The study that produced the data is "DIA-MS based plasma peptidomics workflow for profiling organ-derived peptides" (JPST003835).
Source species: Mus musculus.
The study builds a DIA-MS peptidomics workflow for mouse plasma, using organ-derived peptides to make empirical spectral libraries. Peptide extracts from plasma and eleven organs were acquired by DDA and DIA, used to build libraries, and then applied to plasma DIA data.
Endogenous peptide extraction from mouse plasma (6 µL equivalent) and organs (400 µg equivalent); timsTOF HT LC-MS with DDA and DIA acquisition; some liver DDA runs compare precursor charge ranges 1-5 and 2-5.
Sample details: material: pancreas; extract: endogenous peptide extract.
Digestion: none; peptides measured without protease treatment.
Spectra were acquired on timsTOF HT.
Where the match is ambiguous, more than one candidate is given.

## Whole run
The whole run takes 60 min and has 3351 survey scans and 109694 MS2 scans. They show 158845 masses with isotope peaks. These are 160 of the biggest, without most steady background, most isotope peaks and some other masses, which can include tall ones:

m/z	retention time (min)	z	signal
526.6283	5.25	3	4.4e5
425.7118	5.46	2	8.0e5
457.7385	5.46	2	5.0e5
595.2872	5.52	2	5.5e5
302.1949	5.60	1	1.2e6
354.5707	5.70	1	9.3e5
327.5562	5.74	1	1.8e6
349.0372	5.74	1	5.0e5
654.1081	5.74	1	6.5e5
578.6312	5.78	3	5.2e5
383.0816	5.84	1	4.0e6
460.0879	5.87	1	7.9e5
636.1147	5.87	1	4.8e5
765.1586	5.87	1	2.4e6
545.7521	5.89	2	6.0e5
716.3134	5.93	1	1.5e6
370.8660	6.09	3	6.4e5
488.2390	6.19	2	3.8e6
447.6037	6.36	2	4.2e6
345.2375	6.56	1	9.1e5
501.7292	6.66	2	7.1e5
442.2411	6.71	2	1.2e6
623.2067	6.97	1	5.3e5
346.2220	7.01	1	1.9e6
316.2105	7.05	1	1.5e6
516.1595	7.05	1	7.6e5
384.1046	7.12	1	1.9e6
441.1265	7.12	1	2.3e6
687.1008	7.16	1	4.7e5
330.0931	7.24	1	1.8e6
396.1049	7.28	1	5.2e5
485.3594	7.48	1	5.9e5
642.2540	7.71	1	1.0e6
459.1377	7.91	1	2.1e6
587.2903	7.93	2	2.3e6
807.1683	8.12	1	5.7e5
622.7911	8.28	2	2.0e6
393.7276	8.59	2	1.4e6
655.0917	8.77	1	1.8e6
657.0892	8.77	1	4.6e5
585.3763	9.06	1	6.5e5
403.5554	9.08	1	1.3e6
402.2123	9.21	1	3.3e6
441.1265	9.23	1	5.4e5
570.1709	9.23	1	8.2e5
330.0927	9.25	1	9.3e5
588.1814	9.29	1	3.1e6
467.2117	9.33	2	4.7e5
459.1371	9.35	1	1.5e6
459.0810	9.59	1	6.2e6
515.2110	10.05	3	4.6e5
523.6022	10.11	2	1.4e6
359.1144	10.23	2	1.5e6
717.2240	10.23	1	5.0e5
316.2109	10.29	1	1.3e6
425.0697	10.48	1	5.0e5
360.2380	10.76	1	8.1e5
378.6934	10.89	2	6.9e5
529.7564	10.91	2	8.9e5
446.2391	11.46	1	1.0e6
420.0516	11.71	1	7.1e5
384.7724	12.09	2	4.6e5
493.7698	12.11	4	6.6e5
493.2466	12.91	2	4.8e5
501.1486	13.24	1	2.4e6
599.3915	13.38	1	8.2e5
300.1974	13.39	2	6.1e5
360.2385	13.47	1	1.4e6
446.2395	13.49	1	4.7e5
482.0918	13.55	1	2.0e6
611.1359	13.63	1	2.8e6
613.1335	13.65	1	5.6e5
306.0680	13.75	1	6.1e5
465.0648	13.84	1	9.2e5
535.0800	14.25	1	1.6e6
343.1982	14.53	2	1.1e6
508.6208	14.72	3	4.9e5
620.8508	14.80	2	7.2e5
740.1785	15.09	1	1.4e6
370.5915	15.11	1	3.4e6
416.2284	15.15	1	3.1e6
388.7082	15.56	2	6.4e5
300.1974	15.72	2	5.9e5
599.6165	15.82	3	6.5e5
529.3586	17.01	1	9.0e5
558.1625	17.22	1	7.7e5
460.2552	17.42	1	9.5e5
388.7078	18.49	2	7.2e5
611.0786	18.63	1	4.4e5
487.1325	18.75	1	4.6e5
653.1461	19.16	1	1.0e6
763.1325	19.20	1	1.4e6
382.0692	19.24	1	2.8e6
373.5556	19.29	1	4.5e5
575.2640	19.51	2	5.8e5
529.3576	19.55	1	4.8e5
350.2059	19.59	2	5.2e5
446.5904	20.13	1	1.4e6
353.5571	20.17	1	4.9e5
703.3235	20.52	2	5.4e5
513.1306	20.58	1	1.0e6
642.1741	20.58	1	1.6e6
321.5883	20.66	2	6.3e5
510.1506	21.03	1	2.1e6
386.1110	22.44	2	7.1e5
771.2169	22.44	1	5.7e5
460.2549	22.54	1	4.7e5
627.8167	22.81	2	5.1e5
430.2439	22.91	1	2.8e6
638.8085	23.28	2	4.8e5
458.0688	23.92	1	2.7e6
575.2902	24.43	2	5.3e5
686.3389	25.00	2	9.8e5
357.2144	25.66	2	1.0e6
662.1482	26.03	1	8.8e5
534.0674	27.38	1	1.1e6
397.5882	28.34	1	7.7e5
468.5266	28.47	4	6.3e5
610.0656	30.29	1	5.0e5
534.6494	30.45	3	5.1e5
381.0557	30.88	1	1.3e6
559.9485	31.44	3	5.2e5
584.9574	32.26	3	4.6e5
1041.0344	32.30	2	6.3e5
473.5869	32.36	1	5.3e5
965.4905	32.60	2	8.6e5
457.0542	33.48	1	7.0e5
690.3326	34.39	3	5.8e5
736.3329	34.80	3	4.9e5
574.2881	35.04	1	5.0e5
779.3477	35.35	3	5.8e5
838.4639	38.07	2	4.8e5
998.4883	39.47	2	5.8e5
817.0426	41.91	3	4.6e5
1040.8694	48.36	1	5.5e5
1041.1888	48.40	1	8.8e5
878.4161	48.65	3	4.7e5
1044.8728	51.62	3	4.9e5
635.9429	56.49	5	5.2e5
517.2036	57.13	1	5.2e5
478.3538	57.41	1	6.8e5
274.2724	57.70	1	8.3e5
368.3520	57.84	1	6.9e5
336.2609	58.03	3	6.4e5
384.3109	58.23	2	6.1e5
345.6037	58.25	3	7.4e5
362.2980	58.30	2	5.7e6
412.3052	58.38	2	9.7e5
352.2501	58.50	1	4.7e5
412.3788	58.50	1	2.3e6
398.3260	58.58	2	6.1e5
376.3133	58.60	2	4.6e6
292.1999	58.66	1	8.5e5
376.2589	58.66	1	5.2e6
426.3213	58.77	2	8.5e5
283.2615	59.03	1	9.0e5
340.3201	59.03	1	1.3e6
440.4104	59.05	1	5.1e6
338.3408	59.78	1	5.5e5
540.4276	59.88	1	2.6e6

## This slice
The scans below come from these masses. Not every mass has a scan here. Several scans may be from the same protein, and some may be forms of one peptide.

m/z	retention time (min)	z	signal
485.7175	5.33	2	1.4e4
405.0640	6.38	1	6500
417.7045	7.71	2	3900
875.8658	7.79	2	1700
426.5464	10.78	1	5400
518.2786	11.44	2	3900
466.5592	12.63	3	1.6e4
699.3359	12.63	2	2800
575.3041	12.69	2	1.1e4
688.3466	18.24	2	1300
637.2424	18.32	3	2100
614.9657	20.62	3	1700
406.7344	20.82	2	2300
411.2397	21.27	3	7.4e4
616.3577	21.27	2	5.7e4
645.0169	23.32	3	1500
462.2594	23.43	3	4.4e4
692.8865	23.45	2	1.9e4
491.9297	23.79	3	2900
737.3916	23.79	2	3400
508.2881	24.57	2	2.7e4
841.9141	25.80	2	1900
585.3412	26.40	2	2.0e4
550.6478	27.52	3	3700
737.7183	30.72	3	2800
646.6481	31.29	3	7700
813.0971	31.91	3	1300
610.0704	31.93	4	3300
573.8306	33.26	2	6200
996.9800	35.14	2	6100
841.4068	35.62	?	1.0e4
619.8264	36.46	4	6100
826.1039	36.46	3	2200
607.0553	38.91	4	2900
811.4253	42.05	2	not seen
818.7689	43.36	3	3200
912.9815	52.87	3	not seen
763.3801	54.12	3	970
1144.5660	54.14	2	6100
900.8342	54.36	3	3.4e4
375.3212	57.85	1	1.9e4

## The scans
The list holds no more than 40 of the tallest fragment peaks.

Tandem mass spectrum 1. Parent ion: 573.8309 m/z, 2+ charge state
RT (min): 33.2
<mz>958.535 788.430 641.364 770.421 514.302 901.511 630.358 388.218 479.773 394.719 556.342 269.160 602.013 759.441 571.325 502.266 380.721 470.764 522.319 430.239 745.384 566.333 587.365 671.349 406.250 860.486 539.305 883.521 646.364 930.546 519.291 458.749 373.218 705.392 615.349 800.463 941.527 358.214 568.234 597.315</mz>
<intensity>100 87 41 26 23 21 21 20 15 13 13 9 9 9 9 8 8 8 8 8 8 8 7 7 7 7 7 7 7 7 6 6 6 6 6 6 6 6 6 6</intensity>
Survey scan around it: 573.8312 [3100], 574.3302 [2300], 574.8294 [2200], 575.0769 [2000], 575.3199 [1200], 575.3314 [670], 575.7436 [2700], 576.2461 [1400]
Best candidate: ASKTPVGFIGLG
Confidence: 99%
Not ruled out: none
Source protein: 3-hydroxyisobutyrate dehydrogenase, mitochondrial (Hibadh, Q99L13)
Annotated peaks:
269.16	b3-H2O
388.22	b4
394.72	b8++
470.76	b10-H2O++
479.77	b10++
514.30	internal PVGFI
566.33	b6-H2O
571.33	internal PVGFIG
641.36	b7
759.44	y8
770.42	b8-H2O
788.43	b8
860.49	y9
901.51	b9
930.55	a10
958.54	b10

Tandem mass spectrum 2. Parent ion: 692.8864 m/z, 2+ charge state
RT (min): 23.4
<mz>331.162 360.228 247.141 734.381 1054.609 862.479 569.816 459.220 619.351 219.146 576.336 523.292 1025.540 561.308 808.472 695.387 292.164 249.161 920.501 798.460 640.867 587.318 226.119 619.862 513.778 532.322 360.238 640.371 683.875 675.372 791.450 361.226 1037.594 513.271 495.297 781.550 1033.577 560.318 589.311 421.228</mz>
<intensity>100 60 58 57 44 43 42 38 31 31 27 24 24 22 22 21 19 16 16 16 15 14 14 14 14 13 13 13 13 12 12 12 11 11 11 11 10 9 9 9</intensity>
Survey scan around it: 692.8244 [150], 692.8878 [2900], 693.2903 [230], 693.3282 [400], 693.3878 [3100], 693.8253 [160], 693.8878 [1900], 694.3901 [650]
Best candidate: FVLYKFKQPQS
Confidence: 99%
Not ruled out: none
Source protein: Amine oxidase [flavin-containing] A (Maoa, Q64133)
Annotated peaks:
219.15	a2
226.12	internal QP
247.14	b2
292.16	internal YK
331.16	y3
360.23	b3
459.22	y4
495.30	a4
513.27	y8++
523.29	b4
532.32	internal KFKQ
561.31	y9-NH3++
569.82	y9++
576.34	b9++
587.32	y5
619.35	y10++
640.37	b10++
640.87	b10++ isotope
683.88	p-H2O++
734.38	y6
798.46	b6
862.48	y7
1025.54	y8
1037.59	b8-NH3
1054.61	b8

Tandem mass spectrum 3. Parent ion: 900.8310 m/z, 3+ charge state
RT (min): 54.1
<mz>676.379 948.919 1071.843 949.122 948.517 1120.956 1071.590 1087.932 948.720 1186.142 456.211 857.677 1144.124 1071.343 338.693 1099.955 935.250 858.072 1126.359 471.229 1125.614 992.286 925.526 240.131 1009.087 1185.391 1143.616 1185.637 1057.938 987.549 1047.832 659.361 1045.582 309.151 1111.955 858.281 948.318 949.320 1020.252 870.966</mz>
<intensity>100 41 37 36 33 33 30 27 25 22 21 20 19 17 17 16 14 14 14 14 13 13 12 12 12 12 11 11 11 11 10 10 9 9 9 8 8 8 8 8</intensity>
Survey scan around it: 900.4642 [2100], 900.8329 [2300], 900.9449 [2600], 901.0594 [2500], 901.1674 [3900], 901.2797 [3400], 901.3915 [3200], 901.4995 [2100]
Best candidate: no peptide assigned

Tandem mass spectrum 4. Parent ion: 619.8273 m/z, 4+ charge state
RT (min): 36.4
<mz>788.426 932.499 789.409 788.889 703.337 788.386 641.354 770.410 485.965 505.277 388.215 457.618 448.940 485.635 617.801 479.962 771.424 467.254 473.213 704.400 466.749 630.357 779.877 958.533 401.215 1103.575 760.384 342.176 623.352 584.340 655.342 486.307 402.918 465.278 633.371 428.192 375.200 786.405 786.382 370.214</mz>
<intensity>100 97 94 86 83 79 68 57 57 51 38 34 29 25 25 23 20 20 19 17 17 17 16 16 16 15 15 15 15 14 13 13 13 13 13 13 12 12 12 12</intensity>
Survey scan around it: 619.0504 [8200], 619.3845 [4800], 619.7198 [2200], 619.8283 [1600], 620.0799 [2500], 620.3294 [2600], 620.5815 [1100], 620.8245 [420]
Against scan 1, this peptide measures about 1329.63 Da heavier. The peaks in common include scan 1's b4, b7, b8 and b10.
Best candidate: ASKTPVGFIGLGNMGNPMAKNLMK
Confidence: 99%
Not ruled out: none
Source protein: 3-hydroxyisobutyrate dehydrogenase, mitochondrial (Hibadh, Q99L13)
Annotated peaks:
342.18	internal GLGN
370.21	b4-H2O
375.20	internal GFIG
388.22	b4
401.22	internal PVGF
466.75	y8++
467.25	b5-H2O
505.28	y4
584.34	b6
617.80	y11++
623.35	b7-H2O
633.37	y5
641.35	b7
703.34	y13++
704.40	y6
770.41	b8-H2O
779.88	y15-NH3++
788.39	y15++
788.43	b8
788.89	y15++ isotope
932.50	y8
958.53	b10
1103.58	y10

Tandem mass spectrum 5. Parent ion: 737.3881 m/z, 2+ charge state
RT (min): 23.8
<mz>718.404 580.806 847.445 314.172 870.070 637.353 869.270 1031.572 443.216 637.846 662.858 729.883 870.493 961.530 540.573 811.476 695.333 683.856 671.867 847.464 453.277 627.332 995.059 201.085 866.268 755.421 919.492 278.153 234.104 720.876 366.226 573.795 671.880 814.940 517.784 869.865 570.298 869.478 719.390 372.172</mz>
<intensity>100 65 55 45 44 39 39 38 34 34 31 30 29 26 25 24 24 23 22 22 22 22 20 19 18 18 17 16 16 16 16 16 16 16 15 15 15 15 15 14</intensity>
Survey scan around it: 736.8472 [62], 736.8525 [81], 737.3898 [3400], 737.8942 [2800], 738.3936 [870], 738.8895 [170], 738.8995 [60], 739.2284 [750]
Best candidate: AELEALEGRVQKM
Confidence: 99%
Not ruled out: none
Source protein: Phosphoenolpyruvate carboxykinase [GTP], mitochondrial (Pck2, Q8BH04)
Annotated peaks:
201.09	b2
278.15	y2
314.17	b3
443.22	b4
580.81	y10++
627.33	b6
637.35	y11++
662.86	b12++
718.40	y6
847.45	y7
1031.57	y9

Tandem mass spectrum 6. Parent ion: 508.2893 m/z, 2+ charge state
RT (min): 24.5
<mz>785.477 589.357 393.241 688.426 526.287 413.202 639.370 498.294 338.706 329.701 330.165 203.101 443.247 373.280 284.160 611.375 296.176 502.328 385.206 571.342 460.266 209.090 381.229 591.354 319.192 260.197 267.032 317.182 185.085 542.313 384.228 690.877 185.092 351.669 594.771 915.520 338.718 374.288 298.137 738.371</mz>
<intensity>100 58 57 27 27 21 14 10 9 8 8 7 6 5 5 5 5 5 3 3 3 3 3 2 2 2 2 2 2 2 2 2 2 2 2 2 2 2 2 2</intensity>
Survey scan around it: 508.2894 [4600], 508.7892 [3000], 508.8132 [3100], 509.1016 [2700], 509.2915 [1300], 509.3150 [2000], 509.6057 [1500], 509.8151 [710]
Best candidate: TEPVSELLK
Confidence: 99%
Not ruled out: none
Source protein: Cathepsin D (Ctsd, P18242)
Annotated peaks:
203.10	a2
260.20	y2
284.16	internal PVS
330.17	internal SEL
373.28	y3
393.24	y7++
413.20	internal EPVS
443.25	internal SELL
502.33	y4
526.29	internal PVSEL
571.34	y5-H2O
589.36	y5
639.37	internal PVSELL
688.43	y6
738.37	b7-H2O
785.48	y7

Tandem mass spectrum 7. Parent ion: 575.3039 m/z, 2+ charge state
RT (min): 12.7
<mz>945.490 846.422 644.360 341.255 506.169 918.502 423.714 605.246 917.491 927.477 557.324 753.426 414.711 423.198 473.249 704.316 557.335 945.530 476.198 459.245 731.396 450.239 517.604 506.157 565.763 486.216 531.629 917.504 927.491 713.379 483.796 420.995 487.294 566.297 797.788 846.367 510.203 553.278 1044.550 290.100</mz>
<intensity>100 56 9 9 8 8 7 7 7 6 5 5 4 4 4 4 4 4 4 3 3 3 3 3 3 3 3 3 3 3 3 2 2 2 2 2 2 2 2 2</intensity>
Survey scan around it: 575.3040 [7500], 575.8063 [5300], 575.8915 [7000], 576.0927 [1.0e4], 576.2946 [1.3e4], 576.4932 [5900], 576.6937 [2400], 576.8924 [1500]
Best candidate: KLVSESSDVVS
Confidence: 90%
Not ruled out: none
Source protein: Keratin, type II cytoskeletal 8 (Krt8, P11679) (or a close relative)
Annotated peaks:
290.10	internal SSD
341.26	b3
414.71	b8-H2O++
423.71	b8++
473.25	b9++
557.32	b5
566.30	p-H2O++
644.36	b6
704.32	y7-H2O
713.38	b7-H2O
731.40	b7
846.42	b8
917.49	a9
918.50	a9 isotope
927.48	b9-H2O
945.49	b9
1044.55	b10

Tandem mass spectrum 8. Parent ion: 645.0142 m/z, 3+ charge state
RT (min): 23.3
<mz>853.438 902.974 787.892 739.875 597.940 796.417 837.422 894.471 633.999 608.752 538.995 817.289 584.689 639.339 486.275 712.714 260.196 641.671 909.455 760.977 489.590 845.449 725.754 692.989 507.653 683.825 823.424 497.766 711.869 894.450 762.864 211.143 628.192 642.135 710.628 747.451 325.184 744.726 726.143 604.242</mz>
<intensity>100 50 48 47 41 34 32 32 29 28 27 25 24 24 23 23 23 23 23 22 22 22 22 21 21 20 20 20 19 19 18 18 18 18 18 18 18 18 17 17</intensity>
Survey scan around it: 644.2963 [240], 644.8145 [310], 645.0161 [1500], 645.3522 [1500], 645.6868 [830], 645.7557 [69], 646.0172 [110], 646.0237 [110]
Best candidate: KVNIGSSFENRPMNVLK
Confidence: 90%
Not ruled out: none
Source protein: Carboxypeptidase A2 (Cpa2, Q504N0)
Annotated peaks:
211.14	b2-NH3
260.20	y2
325.18	b3-NH3
486.28	y8++
639.34	p-NH3+++
739.88	y13++
787.89	b14++
796.42	y14++
837.42	b15++
853.44	y15++
894.45	y16-NH3++
902.97	y16++

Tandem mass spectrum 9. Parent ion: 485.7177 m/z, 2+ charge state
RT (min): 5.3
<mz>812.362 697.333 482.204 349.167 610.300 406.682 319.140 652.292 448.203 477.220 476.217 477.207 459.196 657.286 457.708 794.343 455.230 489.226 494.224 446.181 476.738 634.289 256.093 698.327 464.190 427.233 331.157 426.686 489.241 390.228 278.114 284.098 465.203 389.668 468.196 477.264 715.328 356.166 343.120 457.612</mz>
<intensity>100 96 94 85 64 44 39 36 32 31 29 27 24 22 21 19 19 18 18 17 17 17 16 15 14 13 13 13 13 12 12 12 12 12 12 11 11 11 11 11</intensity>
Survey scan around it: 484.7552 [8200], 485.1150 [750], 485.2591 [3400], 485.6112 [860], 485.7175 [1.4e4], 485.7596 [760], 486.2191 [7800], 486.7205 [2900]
Best candidate: GTDSKYYH
Confidence: 99%
Not ruled out: none
Source protein: Cathepsin D (Ctsd, P18242)
Annotated peaks:
256.09	b3-H2O
319.14	y2
343.12	b4-H2O
349.17	y5++
406.68	y6++
448.20	y7-H2O++
455.23	internal KYY
464.19	y3-H2O
477.21	p-NH3++
482.20	y3
489.23	b5
494.22	internal DSKY
610.30	y4
634.29	b6-H2O
652.29	b6
697.33	y5
794.34	y6-H2O
812.36	y6

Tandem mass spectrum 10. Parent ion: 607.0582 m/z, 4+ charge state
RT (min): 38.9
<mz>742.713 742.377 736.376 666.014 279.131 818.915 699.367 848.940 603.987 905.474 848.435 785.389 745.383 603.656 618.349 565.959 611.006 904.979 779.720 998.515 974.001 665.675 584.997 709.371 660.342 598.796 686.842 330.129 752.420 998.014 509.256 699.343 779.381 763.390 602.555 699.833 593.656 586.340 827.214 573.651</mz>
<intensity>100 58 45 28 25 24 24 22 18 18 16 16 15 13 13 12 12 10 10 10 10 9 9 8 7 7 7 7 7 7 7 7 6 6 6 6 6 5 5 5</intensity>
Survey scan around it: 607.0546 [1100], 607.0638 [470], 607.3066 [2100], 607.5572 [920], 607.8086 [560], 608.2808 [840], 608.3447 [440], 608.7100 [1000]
Best candidate: AEETWLGLKTIMEHVRDHPY
Confidence: 90%
Not ruled out: none
Source protein: Carboxypeptidase A2 (Cpa2, Q504N0)
Annotated peaks:
279.13	y2
330.13	b3
509.26	y12+++
565.96	y14+++
602.56	p-H2O++++
603.66	y15+++
603.99	y15+++ isotope
665.68	y16+++
699.34	y11++
699.37	y17+++
742.38	y18+++
742.71	y18+++ isotope
763.39	y12++
785.39	y19+++
848.44	y14++
848.94	y14++ isotope
904.98	y15++
905.47	y15++ isotope
998.01	y16++
998.52	y16++ isotope

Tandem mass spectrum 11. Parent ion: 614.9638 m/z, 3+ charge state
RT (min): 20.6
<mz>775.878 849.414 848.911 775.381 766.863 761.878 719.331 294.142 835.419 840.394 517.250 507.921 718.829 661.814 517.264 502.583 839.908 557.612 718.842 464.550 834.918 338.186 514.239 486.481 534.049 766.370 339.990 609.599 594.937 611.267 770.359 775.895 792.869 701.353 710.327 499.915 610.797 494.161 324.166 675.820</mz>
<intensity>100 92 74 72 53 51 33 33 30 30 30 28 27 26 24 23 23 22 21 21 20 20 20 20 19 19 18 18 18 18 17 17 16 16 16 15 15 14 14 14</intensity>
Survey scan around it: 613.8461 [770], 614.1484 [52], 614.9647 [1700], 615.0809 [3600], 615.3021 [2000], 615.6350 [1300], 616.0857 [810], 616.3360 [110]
Best candidate: SLHTAHATKDMENLFQ
Confidence: 90%
Not ruled out: none
Source protein: ATP-dependent (S)-NAD(P)H-hydrate dehydratase (Naxd, Q9CZ42)
Annotated peaks:
294.14	y2
324.17	b6++
338.19	b3
661.81	b12++
710.33	b13-NH3++
718.83	b13++
719.33	b13++ isotope
766.37	b14-H2O++
766.86	b14-NH3++
775.38	b14++
775.88	b14++ isotope
839.91	b15-H2O++
840.39	b15-NH3++
848.91	b15++
849.41	b15++ isotope

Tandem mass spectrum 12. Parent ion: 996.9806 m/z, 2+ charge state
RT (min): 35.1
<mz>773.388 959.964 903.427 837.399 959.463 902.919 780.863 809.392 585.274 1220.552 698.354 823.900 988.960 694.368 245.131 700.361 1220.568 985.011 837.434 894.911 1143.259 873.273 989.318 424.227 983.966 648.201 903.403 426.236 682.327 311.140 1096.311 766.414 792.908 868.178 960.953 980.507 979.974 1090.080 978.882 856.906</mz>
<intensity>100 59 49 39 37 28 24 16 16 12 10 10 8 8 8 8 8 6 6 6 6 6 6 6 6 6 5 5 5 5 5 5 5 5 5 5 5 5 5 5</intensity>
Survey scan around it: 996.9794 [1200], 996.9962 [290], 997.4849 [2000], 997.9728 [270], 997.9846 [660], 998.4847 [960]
Best candidate: FYLNRDPEGQPGGELMLG
Confidence: 99%
Not ruled out: none
Source protein: Cathepsin D (Ctsd, P18242)
Annotated peaks:
245.13	internal LM
311.14	b2
424.23	b3
585.27	internal PGGELM
694.37	b5
773.39	y8
780.86	b14++
809.39	b6
837.40	b15++
902.92	b16++
903.43	b16++ isotope
959.46	b17++
959.96	b17++ isotope
1220.57	b10

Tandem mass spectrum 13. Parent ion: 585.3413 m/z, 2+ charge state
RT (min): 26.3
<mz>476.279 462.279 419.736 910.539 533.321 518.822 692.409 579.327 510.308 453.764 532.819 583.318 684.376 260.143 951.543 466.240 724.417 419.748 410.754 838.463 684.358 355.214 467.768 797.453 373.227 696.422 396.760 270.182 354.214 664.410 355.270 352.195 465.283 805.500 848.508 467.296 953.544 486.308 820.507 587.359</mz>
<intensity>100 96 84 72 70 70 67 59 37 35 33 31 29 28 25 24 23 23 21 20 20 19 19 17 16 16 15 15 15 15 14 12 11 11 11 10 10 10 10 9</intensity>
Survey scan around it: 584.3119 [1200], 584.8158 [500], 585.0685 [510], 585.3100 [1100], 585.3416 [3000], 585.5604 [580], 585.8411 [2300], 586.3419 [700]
Best candidate: MKLLTHNLLS
Confidence: 99%
Not ruled out: none
Source protein: Multifunctional methyltransferase subunit TRM112-like protein (Trmt112, Q9DCG9)
Annotated peaks:
260.14	b2
352.20	internal LTH
355.21	b3-H2O
355.27	internal KLL
373.23	b3
419.74	b7++
465.28	internal LLTH
466.24	internal LTHN
467.77	b8-NH3++
476.28	b8++
486.31	b4
532.82	b9++
583.32	y5
587.36	b5
684.38	y6
696.42	a6
724.42	b6
797.45	y7
838.46	b7
910.54	y8
951.54	b8

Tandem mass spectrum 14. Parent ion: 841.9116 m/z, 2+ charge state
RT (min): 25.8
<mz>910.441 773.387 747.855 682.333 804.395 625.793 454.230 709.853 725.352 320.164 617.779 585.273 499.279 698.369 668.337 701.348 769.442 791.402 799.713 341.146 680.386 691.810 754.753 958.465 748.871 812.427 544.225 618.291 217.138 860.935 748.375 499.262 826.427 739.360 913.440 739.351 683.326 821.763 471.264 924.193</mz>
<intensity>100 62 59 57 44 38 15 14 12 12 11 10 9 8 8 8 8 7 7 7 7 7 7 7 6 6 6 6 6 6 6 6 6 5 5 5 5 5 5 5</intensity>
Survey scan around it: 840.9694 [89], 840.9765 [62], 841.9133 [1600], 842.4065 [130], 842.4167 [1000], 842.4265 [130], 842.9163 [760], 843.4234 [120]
Relative to scan 12, the neutral mass is about 310.14 Da lighter. The peaks in common include scan 12's y8. Moved by the same mass, divided by the ion's charge: that scan's b6 to 499.26 (b4 here), b10 to 910.44 (b8 here), b14++ to 625.79 (b12++ here), b15++ to 682.33 (b13++ here), b16++ to 747.86 (b14++ here).
Best candidate: LNRDPEGQPGGELMLG
Confidence: 90%
Not ruled out: none
Source protein: Cathepsin D (Ctsd, P18242)
Annotated peaks:
320.16	y3
341.15	internal PGGE
454.23	internal PGGEL
471.26	a4
499.26	b4
585.27	internal PGGELM
625.79	b12++
682.33	b13++
725.35	b6
747.86	b14++
773.39	y8
804.40	b15++
910.44	b8
958.47	y10

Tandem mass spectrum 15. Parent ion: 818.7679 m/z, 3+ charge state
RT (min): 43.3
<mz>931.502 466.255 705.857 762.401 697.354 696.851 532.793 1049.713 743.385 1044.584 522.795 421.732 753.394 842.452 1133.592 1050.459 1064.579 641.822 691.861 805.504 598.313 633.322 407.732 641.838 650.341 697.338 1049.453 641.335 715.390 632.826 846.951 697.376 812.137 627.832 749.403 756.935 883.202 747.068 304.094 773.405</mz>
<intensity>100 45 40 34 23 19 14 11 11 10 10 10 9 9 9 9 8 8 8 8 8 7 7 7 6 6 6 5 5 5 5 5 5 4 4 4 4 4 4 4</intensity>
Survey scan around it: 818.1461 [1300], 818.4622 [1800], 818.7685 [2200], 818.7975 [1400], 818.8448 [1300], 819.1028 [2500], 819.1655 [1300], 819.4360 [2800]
Best candidate: IQTLHVLSGDMSQLPAGVRDFVA
Confidence: 90%
Not ruled out: none
Source protein: Phosphoenolpyruvate carboxykinase [GTP], mitochondrial (Pck2, Q8BH04)
Annotated peaks:
466.26	y9++
522.80	y10++
532.79	b10++
598.31	b11++
632.83	b12-H2O++
633.32	b12-NH3++
641.82	b12++
696.85	b13-H2O++
697.34	b13-NH3++
697.35	b13-H2O++ isotope
705.86	b13++
753.39	b14-H2O++
762.40	b14++
805.50	b7
931.50	y9
1044.58	y10
1064.58	b10
1133.59	b21++

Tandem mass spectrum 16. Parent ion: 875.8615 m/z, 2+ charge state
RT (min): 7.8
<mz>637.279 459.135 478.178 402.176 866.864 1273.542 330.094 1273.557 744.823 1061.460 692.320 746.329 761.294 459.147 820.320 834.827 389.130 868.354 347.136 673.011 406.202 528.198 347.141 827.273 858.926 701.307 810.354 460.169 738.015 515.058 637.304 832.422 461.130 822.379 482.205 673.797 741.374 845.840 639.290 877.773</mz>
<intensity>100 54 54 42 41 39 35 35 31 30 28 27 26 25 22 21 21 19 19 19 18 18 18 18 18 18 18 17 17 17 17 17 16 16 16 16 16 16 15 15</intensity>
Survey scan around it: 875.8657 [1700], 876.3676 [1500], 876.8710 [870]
Best candidate: MMSGAPDAGGQGGGGGGGSSR
Confidence: 90%
Not ruled out: none
Source protein: ER membrane protein complex subunit 10 (Emc10, Q3TAS6)
Annotated peaks:
347.14	internal MSGA
389.13	b4-H2O
406.20	y4
460.17	b5-H2O
478.18	b5
637.28	y16++
701.31	y18++
744.82	y19++
761.29	b8
866.86	p-H2O++
1273.56	y16

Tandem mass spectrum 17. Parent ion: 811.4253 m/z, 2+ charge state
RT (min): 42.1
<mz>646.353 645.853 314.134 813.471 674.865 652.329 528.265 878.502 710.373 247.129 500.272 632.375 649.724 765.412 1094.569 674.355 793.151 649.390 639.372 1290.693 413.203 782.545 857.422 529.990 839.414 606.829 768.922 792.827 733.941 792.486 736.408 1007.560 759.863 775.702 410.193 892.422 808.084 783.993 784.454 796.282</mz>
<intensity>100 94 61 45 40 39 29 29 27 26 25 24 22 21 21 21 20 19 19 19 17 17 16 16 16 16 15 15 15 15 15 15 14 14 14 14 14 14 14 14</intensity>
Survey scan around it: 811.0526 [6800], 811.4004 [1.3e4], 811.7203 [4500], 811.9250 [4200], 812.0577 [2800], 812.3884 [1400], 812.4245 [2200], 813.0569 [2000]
Best candidate: TTEPVSELLKNYLD
Confidence: 99%
Not ruled out: none
Source protein: Cathepsin D (Ctsd, P18242)
Annotated peaks:
247.13	y2
314.13	b3-H2O
410.19	y3
413.20	internal EPVS
500.27	a5
528.27	b5
606.83	b11++
639.37	internal PVSELL
645.85	y11++
646.35	y11++ isotope
652.33	y5
710.37	y12++
765.41	y6
839.41	b8-H2O
857.42	b8
878.50	y7
1007.56	y8
1094.57	y9
1290.69	y11

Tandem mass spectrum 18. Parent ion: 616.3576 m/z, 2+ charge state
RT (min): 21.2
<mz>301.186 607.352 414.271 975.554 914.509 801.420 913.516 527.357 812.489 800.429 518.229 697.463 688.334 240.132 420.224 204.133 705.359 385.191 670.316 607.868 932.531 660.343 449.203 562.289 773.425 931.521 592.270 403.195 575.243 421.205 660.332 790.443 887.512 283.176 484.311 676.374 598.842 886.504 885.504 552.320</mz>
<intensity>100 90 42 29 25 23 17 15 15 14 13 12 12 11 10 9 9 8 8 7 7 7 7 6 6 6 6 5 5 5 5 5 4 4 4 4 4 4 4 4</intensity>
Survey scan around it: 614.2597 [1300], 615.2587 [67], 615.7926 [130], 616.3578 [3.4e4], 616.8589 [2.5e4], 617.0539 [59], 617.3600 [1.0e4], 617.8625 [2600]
Best candidate: QKYDGIILPGK
Confidence: 99%
Not ruled out: none
Source protein: Large ribosomal subunit protein uL5 (Rpl11, Q9CXW4)
Annotated peaks:
204.13	y2
240.13	b2-NH3
283.18	y3-H2O
301.19	y3
403.20	b3-NH3
414.27	y4
420.22	b3
449.20	internal YDGI
518.23	b4-NH3
527.36	y5
552.32	y10++
575.24	b5-NH3
592.27	b5
607.35	p-H2O++
688.33	b6-NH3
697.46	y7
705.36	b6
800.43	b7-H2O
801.42	b7-NH3
812.49	y8
913.52	b8-H2O
914.51	b8-NH3
931.52	b8
975.55	y9

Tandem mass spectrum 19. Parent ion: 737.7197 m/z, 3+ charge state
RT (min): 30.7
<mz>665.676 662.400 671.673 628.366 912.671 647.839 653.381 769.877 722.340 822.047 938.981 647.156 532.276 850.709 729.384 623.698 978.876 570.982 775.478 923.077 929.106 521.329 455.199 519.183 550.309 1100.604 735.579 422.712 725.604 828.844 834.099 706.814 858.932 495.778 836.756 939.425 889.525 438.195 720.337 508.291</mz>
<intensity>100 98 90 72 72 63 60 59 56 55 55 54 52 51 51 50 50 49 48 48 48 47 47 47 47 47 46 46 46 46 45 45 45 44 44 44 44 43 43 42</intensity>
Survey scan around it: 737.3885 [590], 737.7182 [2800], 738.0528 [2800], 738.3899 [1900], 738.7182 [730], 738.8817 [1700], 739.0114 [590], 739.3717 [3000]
Best candidate: SLHTAHATKDMENLFQLVR
Confidence: 60%
Not ruled out: another sequence or form (prob. 40%)
Source protein: ATP-dependent (S)-NAD(P)H-hydrate dehydratase (Naxd, Q9CZ42), if the peptide is right
Annotated peaks:
662.40	y5
775.48	y6
889.53	y7

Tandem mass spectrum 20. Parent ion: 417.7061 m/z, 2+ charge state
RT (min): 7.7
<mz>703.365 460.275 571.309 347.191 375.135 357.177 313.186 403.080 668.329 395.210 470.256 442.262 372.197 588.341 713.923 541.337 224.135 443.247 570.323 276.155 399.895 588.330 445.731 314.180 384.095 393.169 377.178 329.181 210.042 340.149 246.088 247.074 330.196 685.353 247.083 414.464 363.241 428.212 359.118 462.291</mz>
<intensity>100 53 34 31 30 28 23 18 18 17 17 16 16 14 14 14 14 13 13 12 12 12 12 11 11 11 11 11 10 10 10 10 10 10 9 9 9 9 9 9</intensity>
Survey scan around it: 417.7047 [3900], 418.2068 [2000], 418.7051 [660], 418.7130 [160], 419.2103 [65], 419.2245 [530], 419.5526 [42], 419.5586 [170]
Best candidate: MDQLAKE
Confidence: 90%
Not ruled out: none
Annotated peaks:
247.07	b2
276.16	y2
313.19	internal QLA
329.18	y3-H2O
347.19	y3
357.18	internal DQL
375.14	b3
428.21	internal DQLA
442.26	y4-H2O
443.25	y4-NH3
460.28	y4
570.32	y5-H2O
571.31	y5-NH3
588.33	y5
685.35	y6-H2O
703.37	y6

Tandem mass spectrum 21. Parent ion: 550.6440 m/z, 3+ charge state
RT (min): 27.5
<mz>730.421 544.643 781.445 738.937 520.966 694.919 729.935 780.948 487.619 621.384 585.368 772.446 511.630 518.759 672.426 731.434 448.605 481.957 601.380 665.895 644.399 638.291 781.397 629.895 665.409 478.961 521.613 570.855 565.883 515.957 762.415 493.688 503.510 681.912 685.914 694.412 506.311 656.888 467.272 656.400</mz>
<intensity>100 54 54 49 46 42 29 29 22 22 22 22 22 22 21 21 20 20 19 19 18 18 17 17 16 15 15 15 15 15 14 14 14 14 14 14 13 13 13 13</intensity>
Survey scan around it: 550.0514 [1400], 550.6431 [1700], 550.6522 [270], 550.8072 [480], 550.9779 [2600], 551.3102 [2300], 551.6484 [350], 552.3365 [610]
Best candidate: [+42.0106]-MFAKLKKKIAEETA
Confidence: 90%
Not ruled out: none
Source protein: Golgin subfamily A member 1 (Golga1, Q9CW79)
Annotated peaks:
544.64	p-H2O+++
601.38	b10++
621.38	y11-NH3++
629.90	y11++
656.40	y12-H2O++
656.89	b11-H2O++
665.41	y12++
665.90	b11++
729.94	y13-H2O++
730.42	b12++
738.94	y13++
772.45	b13-NH3++
780.95	b13++
781.45	b13++ isotope

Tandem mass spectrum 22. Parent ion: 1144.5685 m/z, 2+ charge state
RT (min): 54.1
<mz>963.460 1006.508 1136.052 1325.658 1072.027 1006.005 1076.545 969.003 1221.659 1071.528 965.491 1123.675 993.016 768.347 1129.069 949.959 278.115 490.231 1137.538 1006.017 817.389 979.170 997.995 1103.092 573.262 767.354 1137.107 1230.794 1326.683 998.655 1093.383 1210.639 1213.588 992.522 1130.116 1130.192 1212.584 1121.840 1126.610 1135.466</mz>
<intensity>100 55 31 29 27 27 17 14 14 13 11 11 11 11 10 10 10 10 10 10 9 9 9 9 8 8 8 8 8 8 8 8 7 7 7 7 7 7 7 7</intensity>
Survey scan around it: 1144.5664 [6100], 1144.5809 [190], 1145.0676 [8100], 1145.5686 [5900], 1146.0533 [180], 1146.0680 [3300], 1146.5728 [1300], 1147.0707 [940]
Best candidate: MGYPHISVNNVLPVFDNLMQ
Confidence: 90%
Not ruled out: none
Source protein: Cathepsin D (Ctsd, P18242)
Annotated peaks:
278.12	y2
490.23	internal FDNL
768.35	b7-H2O
963.46	y8
969.00	y17++
1006.01	b18++
1006.51	b18++ isotope
1071.53	b19++
1072.03	b19++ isotope
1076.55	y9
1136.05	p-NH3++
1212.58	b11
1213.59	b11 isotope
1325.66	b12

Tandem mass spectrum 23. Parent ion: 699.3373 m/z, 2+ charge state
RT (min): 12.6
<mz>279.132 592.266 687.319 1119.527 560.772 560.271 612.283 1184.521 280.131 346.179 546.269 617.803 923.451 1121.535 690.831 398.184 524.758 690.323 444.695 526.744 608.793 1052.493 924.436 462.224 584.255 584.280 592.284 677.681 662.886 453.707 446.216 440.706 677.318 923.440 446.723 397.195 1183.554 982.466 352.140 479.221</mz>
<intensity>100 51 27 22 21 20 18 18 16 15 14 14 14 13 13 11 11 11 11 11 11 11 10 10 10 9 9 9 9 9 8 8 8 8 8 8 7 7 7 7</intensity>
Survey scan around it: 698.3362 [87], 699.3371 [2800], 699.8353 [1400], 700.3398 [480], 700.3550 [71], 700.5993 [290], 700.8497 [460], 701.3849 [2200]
Best candidate: TIMEHVRDHPY
Confidence: 99%
Not ruled out: none
Source protein: Carboxypeptidase A2 (Cpa2, Q504N0)
Annotated peaks:
279.13	y2
346.18	b3
453.71	y7-NH3++
462.22	y7++
526.74	y8++
560.27	b9++
560.77	b9++ isotope
584.28	a5
592.27	y9++
608.79	b10++
612.28	b5
687.32	y5
690.32	p-H2O++
690.83	p-NH3++
923.45	y7
982.47	b8
1052.49	y8
1119.53	b9
1183.55	y9

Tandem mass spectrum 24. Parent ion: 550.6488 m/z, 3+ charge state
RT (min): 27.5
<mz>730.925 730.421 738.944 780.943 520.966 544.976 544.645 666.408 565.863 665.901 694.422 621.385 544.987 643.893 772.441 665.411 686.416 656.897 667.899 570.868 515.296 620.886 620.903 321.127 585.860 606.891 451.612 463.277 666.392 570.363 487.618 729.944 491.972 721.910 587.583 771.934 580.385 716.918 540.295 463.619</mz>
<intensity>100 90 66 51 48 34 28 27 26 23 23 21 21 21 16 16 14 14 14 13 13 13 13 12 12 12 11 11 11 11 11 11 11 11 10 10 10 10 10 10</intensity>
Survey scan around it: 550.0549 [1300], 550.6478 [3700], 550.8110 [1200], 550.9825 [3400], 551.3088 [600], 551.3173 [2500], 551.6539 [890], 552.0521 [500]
Same precursor as scan 21 and at about the same time. Shared peaks include that scan's b11++, b12++, b13++, y12++ and y13++.
Best candidate: [+42.0106]-MFAKLKKKIAEETA
Confidence: 90%
Not ruled out: none
Source protein: Golgin subfamily A member 1 (Golga1, Q9CW79)
Annotated peaks:
321.13	b2
544.65	p-H2O+++
544.98	p-NH3+++
565.86	b9++
620.89	y11-H2O++
621.39	y11-NH3++
656.90	b11-H2O++
665.41	y12++
665.90	b11++
666.41	b11++ isotope
721.91	b12-NH3++
729.94	y13-H2O++
730.42	b12++
730.93	b12++ isotope
738.94	y13++
771.93	b13-H2O++
772.44	b13-H2O++ isotope
780.94	b13++

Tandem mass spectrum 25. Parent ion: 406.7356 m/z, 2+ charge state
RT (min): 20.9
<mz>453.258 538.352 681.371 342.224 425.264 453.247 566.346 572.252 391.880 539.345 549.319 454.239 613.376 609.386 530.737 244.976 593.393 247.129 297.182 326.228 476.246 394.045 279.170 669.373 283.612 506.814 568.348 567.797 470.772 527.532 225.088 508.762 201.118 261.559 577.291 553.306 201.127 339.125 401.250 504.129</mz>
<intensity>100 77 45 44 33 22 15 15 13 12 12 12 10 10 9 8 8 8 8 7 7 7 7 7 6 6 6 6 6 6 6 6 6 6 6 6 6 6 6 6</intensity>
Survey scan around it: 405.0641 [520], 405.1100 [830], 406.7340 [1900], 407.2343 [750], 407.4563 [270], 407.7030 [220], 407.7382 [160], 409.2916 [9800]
Best candidate: RAPQLDL
Confidence: 60%
Not ruled out: another sequence or form (prob. 40%)
Annotated peaks:
247.13	y2
425.26	a4
453.26	b4
549.32	b5-NH3
566.35	b5
681.37	b6

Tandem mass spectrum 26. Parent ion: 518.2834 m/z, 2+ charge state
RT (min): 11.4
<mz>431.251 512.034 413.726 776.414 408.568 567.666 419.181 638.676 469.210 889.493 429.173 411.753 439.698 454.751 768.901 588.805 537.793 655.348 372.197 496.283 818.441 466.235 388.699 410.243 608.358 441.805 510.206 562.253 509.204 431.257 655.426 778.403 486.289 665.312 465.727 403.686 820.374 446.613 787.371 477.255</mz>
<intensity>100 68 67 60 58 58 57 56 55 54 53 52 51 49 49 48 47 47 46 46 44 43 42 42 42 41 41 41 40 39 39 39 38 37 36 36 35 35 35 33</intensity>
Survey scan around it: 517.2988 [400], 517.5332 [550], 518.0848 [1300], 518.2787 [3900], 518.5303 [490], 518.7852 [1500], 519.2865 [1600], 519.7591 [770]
Best candidate: unassigned

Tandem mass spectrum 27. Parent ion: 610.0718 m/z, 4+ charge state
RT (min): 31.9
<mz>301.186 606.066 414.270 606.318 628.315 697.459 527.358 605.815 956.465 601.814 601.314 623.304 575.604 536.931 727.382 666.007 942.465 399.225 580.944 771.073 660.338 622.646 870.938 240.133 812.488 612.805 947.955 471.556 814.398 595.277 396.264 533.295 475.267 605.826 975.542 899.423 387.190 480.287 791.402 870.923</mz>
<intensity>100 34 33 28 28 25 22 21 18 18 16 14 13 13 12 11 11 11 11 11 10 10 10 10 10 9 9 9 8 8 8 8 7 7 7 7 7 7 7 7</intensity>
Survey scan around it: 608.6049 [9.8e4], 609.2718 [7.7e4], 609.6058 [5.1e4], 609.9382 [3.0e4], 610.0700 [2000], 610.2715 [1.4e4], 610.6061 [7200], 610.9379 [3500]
Relative to scan 18, this peptide measures about 1205.56 Da heavier. The peaks in common include that scan's y3, y4, y5, y7, y8 and y9.
Best candidate: KEEAMRWFQQKYDGIILPGK
Confidence: 90%
Not ruled out: none
Source protein: Large ribosomal subunit protein uL5 (Rpl11, Q9CXW4)
Annotated peaks:
240.13	b2-H2O
301.19	y3
387.19	b3
396.26	y4-H2O
399.23	internal DGII
414.27	y4
527.36	y5
580.94	b13+++
595.28	b9-NH3++
605.82	p-NH3++++
606.07	p-NH3++++ isotope
606.32	p-NH3++++ 2nd isotope
697.46	y7
727.38	y18+++
812.49	y8
870.92	b13++
899.42	b14++
975.54	y9

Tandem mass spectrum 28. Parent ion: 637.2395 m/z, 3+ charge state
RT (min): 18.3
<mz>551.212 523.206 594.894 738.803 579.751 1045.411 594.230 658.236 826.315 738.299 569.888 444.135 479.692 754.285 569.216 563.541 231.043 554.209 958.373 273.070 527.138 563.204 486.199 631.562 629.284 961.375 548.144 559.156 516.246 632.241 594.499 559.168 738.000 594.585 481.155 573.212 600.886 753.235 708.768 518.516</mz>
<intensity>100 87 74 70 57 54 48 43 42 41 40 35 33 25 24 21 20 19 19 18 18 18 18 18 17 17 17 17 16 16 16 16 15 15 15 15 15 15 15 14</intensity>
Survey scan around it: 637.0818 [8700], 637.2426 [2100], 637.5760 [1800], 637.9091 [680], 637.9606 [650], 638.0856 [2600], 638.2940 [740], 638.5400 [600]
Best candidate: no peptide assigned

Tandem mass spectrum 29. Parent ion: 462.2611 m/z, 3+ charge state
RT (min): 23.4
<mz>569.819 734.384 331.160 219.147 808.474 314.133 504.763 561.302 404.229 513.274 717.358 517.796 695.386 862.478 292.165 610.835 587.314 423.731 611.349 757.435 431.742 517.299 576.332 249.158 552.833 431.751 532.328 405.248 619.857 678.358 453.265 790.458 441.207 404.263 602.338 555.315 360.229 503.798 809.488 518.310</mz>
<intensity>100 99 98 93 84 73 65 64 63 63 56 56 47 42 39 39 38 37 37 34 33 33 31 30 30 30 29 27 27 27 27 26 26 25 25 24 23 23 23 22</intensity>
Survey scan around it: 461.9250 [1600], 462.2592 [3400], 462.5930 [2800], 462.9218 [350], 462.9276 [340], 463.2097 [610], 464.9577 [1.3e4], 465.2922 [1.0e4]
Same neutral mass as scan 2, in a different charge state and at about the same time. Recurring here: scan 2's b3, b9++, y3, y5, y6, y7, y8++ and y9++.
Best candidate: FVLYKFKQPQS
Confidence: 99%
Not ruled out: none
Source protein: Amine oxidase [flavin-containing] A (Maoa, Q64133)
Annotated peaks:
219.15	a2
292.17	internal YK
314.13	y3-NH3
331.16	y3
360.23	b3
404.23	internal FKQ
404.26	internal KFK
405.25	internal LYK
431.74	y7++
441.21	y4-H2O
504.76	y8-NH3++
513.27	y8++
532.33	internal KFKQ
561.30	y9-NH3++
569.82	y9++
576.33	b9++
587.31	y5
610.84	y10-NH3++
717.36	y6-NH3
734.38	y6
862.48	y7

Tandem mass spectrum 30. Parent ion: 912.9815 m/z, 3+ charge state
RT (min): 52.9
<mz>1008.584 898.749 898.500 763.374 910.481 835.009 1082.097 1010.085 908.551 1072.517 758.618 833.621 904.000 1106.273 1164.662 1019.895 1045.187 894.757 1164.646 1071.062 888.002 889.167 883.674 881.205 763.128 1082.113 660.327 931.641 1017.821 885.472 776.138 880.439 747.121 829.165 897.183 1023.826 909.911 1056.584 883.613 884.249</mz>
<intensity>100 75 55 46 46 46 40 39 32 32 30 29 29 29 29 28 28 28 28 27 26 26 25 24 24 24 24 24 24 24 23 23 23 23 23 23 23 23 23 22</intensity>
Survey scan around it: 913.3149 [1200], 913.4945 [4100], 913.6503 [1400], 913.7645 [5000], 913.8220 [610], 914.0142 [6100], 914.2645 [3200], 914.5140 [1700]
Best candidate: no peptide assigned

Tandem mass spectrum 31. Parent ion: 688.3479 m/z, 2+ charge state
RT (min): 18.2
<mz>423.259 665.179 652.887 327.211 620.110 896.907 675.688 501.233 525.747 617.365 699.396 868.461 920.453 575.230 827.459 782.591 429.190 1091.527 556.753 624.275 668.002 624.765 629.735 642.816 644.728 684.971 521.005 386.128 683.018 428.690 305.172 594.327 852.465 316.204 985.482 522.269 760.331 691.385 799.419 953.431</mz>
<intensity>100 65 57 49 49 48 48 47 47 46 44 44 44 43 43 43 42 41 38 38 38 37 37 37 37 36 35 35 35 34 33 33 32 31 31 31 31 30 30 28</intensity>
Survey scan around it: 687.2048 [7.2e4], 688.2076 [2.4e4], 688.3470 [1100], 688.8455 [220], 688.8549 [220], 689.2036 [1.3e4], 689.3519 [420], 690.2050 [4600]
Best candidate: ESNKGNEPPPPPL
Confidence: 75%
Not ruled out: GEGFSPSPPPPLPP (prob. 15%)
Source protein: E3 ubiquitin-protein ligase KCMF1 (Kcmf1, Q80UY2), if the peptide is right
Annotated peaks for the first candidate:
423.26	y4
428.69	b8++
525.75	b10++
617.37	y6
953.43	b9

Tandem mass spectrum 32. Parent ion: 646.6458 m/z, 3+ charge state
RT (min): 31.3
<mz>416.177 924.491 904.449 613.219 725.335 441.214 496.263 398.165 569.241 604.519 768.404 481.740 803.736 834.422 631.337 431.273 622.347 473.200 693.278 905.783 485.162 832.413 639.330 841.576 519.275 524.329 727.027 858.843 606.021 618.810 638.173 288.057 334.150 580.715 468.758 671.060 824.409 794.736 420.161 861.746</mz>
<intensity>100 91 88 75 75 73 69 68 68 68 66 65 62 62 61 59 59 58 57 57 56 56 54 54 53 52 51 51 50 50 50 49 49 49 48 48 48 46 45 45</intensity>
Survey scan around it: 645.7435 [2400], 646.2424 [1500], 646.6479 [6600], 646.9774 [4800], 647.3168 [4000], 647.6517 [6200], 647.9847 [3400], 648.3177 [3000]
Best candidate: no reliable match

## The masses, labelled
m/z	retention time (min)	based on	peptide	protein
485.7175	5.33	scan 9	GTDSKYYH	Ctsd
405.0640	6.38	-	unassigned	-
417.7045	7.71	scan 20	MDQLAKE	-
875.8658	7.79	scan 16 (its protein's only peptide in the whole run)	MMSGAPDAGGQGGGGGGGSSR	Emc10 (rests on one peptide)
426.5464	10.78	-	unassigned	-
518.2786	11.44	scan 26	unassigned	-
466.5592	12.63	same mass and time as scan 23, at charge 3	TIMEHVRDHPY	Cpa2
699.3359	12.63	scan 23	TIMEHVRDHPY	Cpa2
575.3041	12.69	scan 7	KLVSESSDVVS	Krt8 (or a close relative)
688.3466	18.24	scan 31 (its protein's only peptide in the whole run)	ESNKGNEPPPPPL (uncertain)	Kcmf1, if the peptide is right (rests on one peptide)
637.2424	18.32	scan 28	unassigned	-
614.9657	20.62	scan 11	SLHTAHATKDMENLFQ	Naxd
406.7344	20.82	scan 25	RAPQLDL (uncertain)	-
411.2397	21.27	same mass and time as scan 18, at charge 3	QKYDGIILPGK	Rpl11
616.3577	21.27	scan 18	QKYDGIILPGK	Rpl11
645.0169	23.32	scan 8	KVNIGSSFENRPMNVLK	Cpa2
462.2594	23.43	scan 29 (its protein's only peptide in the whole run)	FVLYKFKQPQS	Maoa (rests on one peptide)
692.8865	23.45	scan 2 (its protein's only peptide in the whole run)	FVLYKFKQPQS	Maoa (rests on one peptide)
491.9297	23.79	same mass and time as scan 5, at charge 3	AELEALEGRVQKM	Pck2
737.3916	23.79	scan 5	AELEALEGRVQKM	Pck2
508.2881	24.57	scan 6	TEPVSELLK	Ctsd
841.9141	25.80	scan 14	LNRDPEGQPGGELMLG	Ctsd
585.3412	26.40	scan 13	MKLLTHNLLS	Trmt112
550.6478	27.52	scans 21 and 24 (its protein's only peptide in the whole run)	[+42.0106]-MFAKLKKKIAEETA	Golga1 (rests on one peptide)
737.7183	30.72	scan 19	SLHTAHATKDMENLFQLVR (uncertain)	Naxd, if the peptide is right
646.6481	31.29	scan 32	unassigned	-
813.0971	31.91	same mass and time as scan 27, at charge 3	KEEAMRWFQQKYDGIILPGK	Rpl11
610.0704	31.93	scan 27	KEEAMRWFQQKYDGIILPGK	Rpl11
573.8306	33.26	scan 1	ASKTPVGFIGLG	Hibadh
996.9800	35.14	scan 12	FYLNRDPEGQPGGELMLG	Ctsd
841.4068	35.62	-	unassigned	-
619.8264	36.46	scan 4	ASKTPVGFIGLGNMGNPMAKNLMK	Hibadh
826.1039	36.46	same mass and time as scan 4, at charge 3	ASKTPVGFIGLGNMGNPMAKNLMK	Hibadh
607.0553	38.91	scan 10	AEETWLGLKTIMEHVRDHPY	Cpa2
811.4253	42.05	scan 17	TTEPVSELLKNYLD	Ctsd
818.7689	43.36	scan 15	IQTLHVLSGDMSQLPAGVRDFVA	Pck2
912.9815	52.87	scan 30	unassigned	-
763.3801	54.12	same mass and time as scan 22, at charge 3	MGYPHISVNNVLPVFDNLMQ	Ctsd
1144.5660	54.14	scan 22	MGYPHISVNNVLPVFDNLMQ	Ctsd
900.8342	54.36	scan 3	unassigned	-
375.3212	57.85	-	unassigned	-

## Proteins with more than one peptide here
- Scans 1 and 4: 2 peptides of 3-hydroxyisobutyrate dehydrogenase, mitochondrial (Hibadh, Q99L13). These scans cover residues 36-59 of its 335 residues.
- Scans 5 and 15: 2 peptides of Phosphoenolpyruvate carboxykinase [GTP], mitochondrial (Pck2, Q8BH04). These scans cover residues 27-49 and 628-640 of its 640 residues.
- Scans 6, 9, 12, 14, 17 and 22: 6 peptides of Cathepsin D (Ctsd, P18242). These scans cover residues 63-76, 199-218 and 229-254 of its 410 residues.
- Scans 8, 10 and 23: 3 peptides of Carboxypeptidase A2 (Cpa2, Q504N0). These scans cover residues 144-160 and 398-417 of its 417 residues.
- Scans 18 and 27: 2 peptides of Large ribosomal subunit protein uL5 (Rpl11, Q9CXW4). These scans cover residues 159-178 of its 178 residues.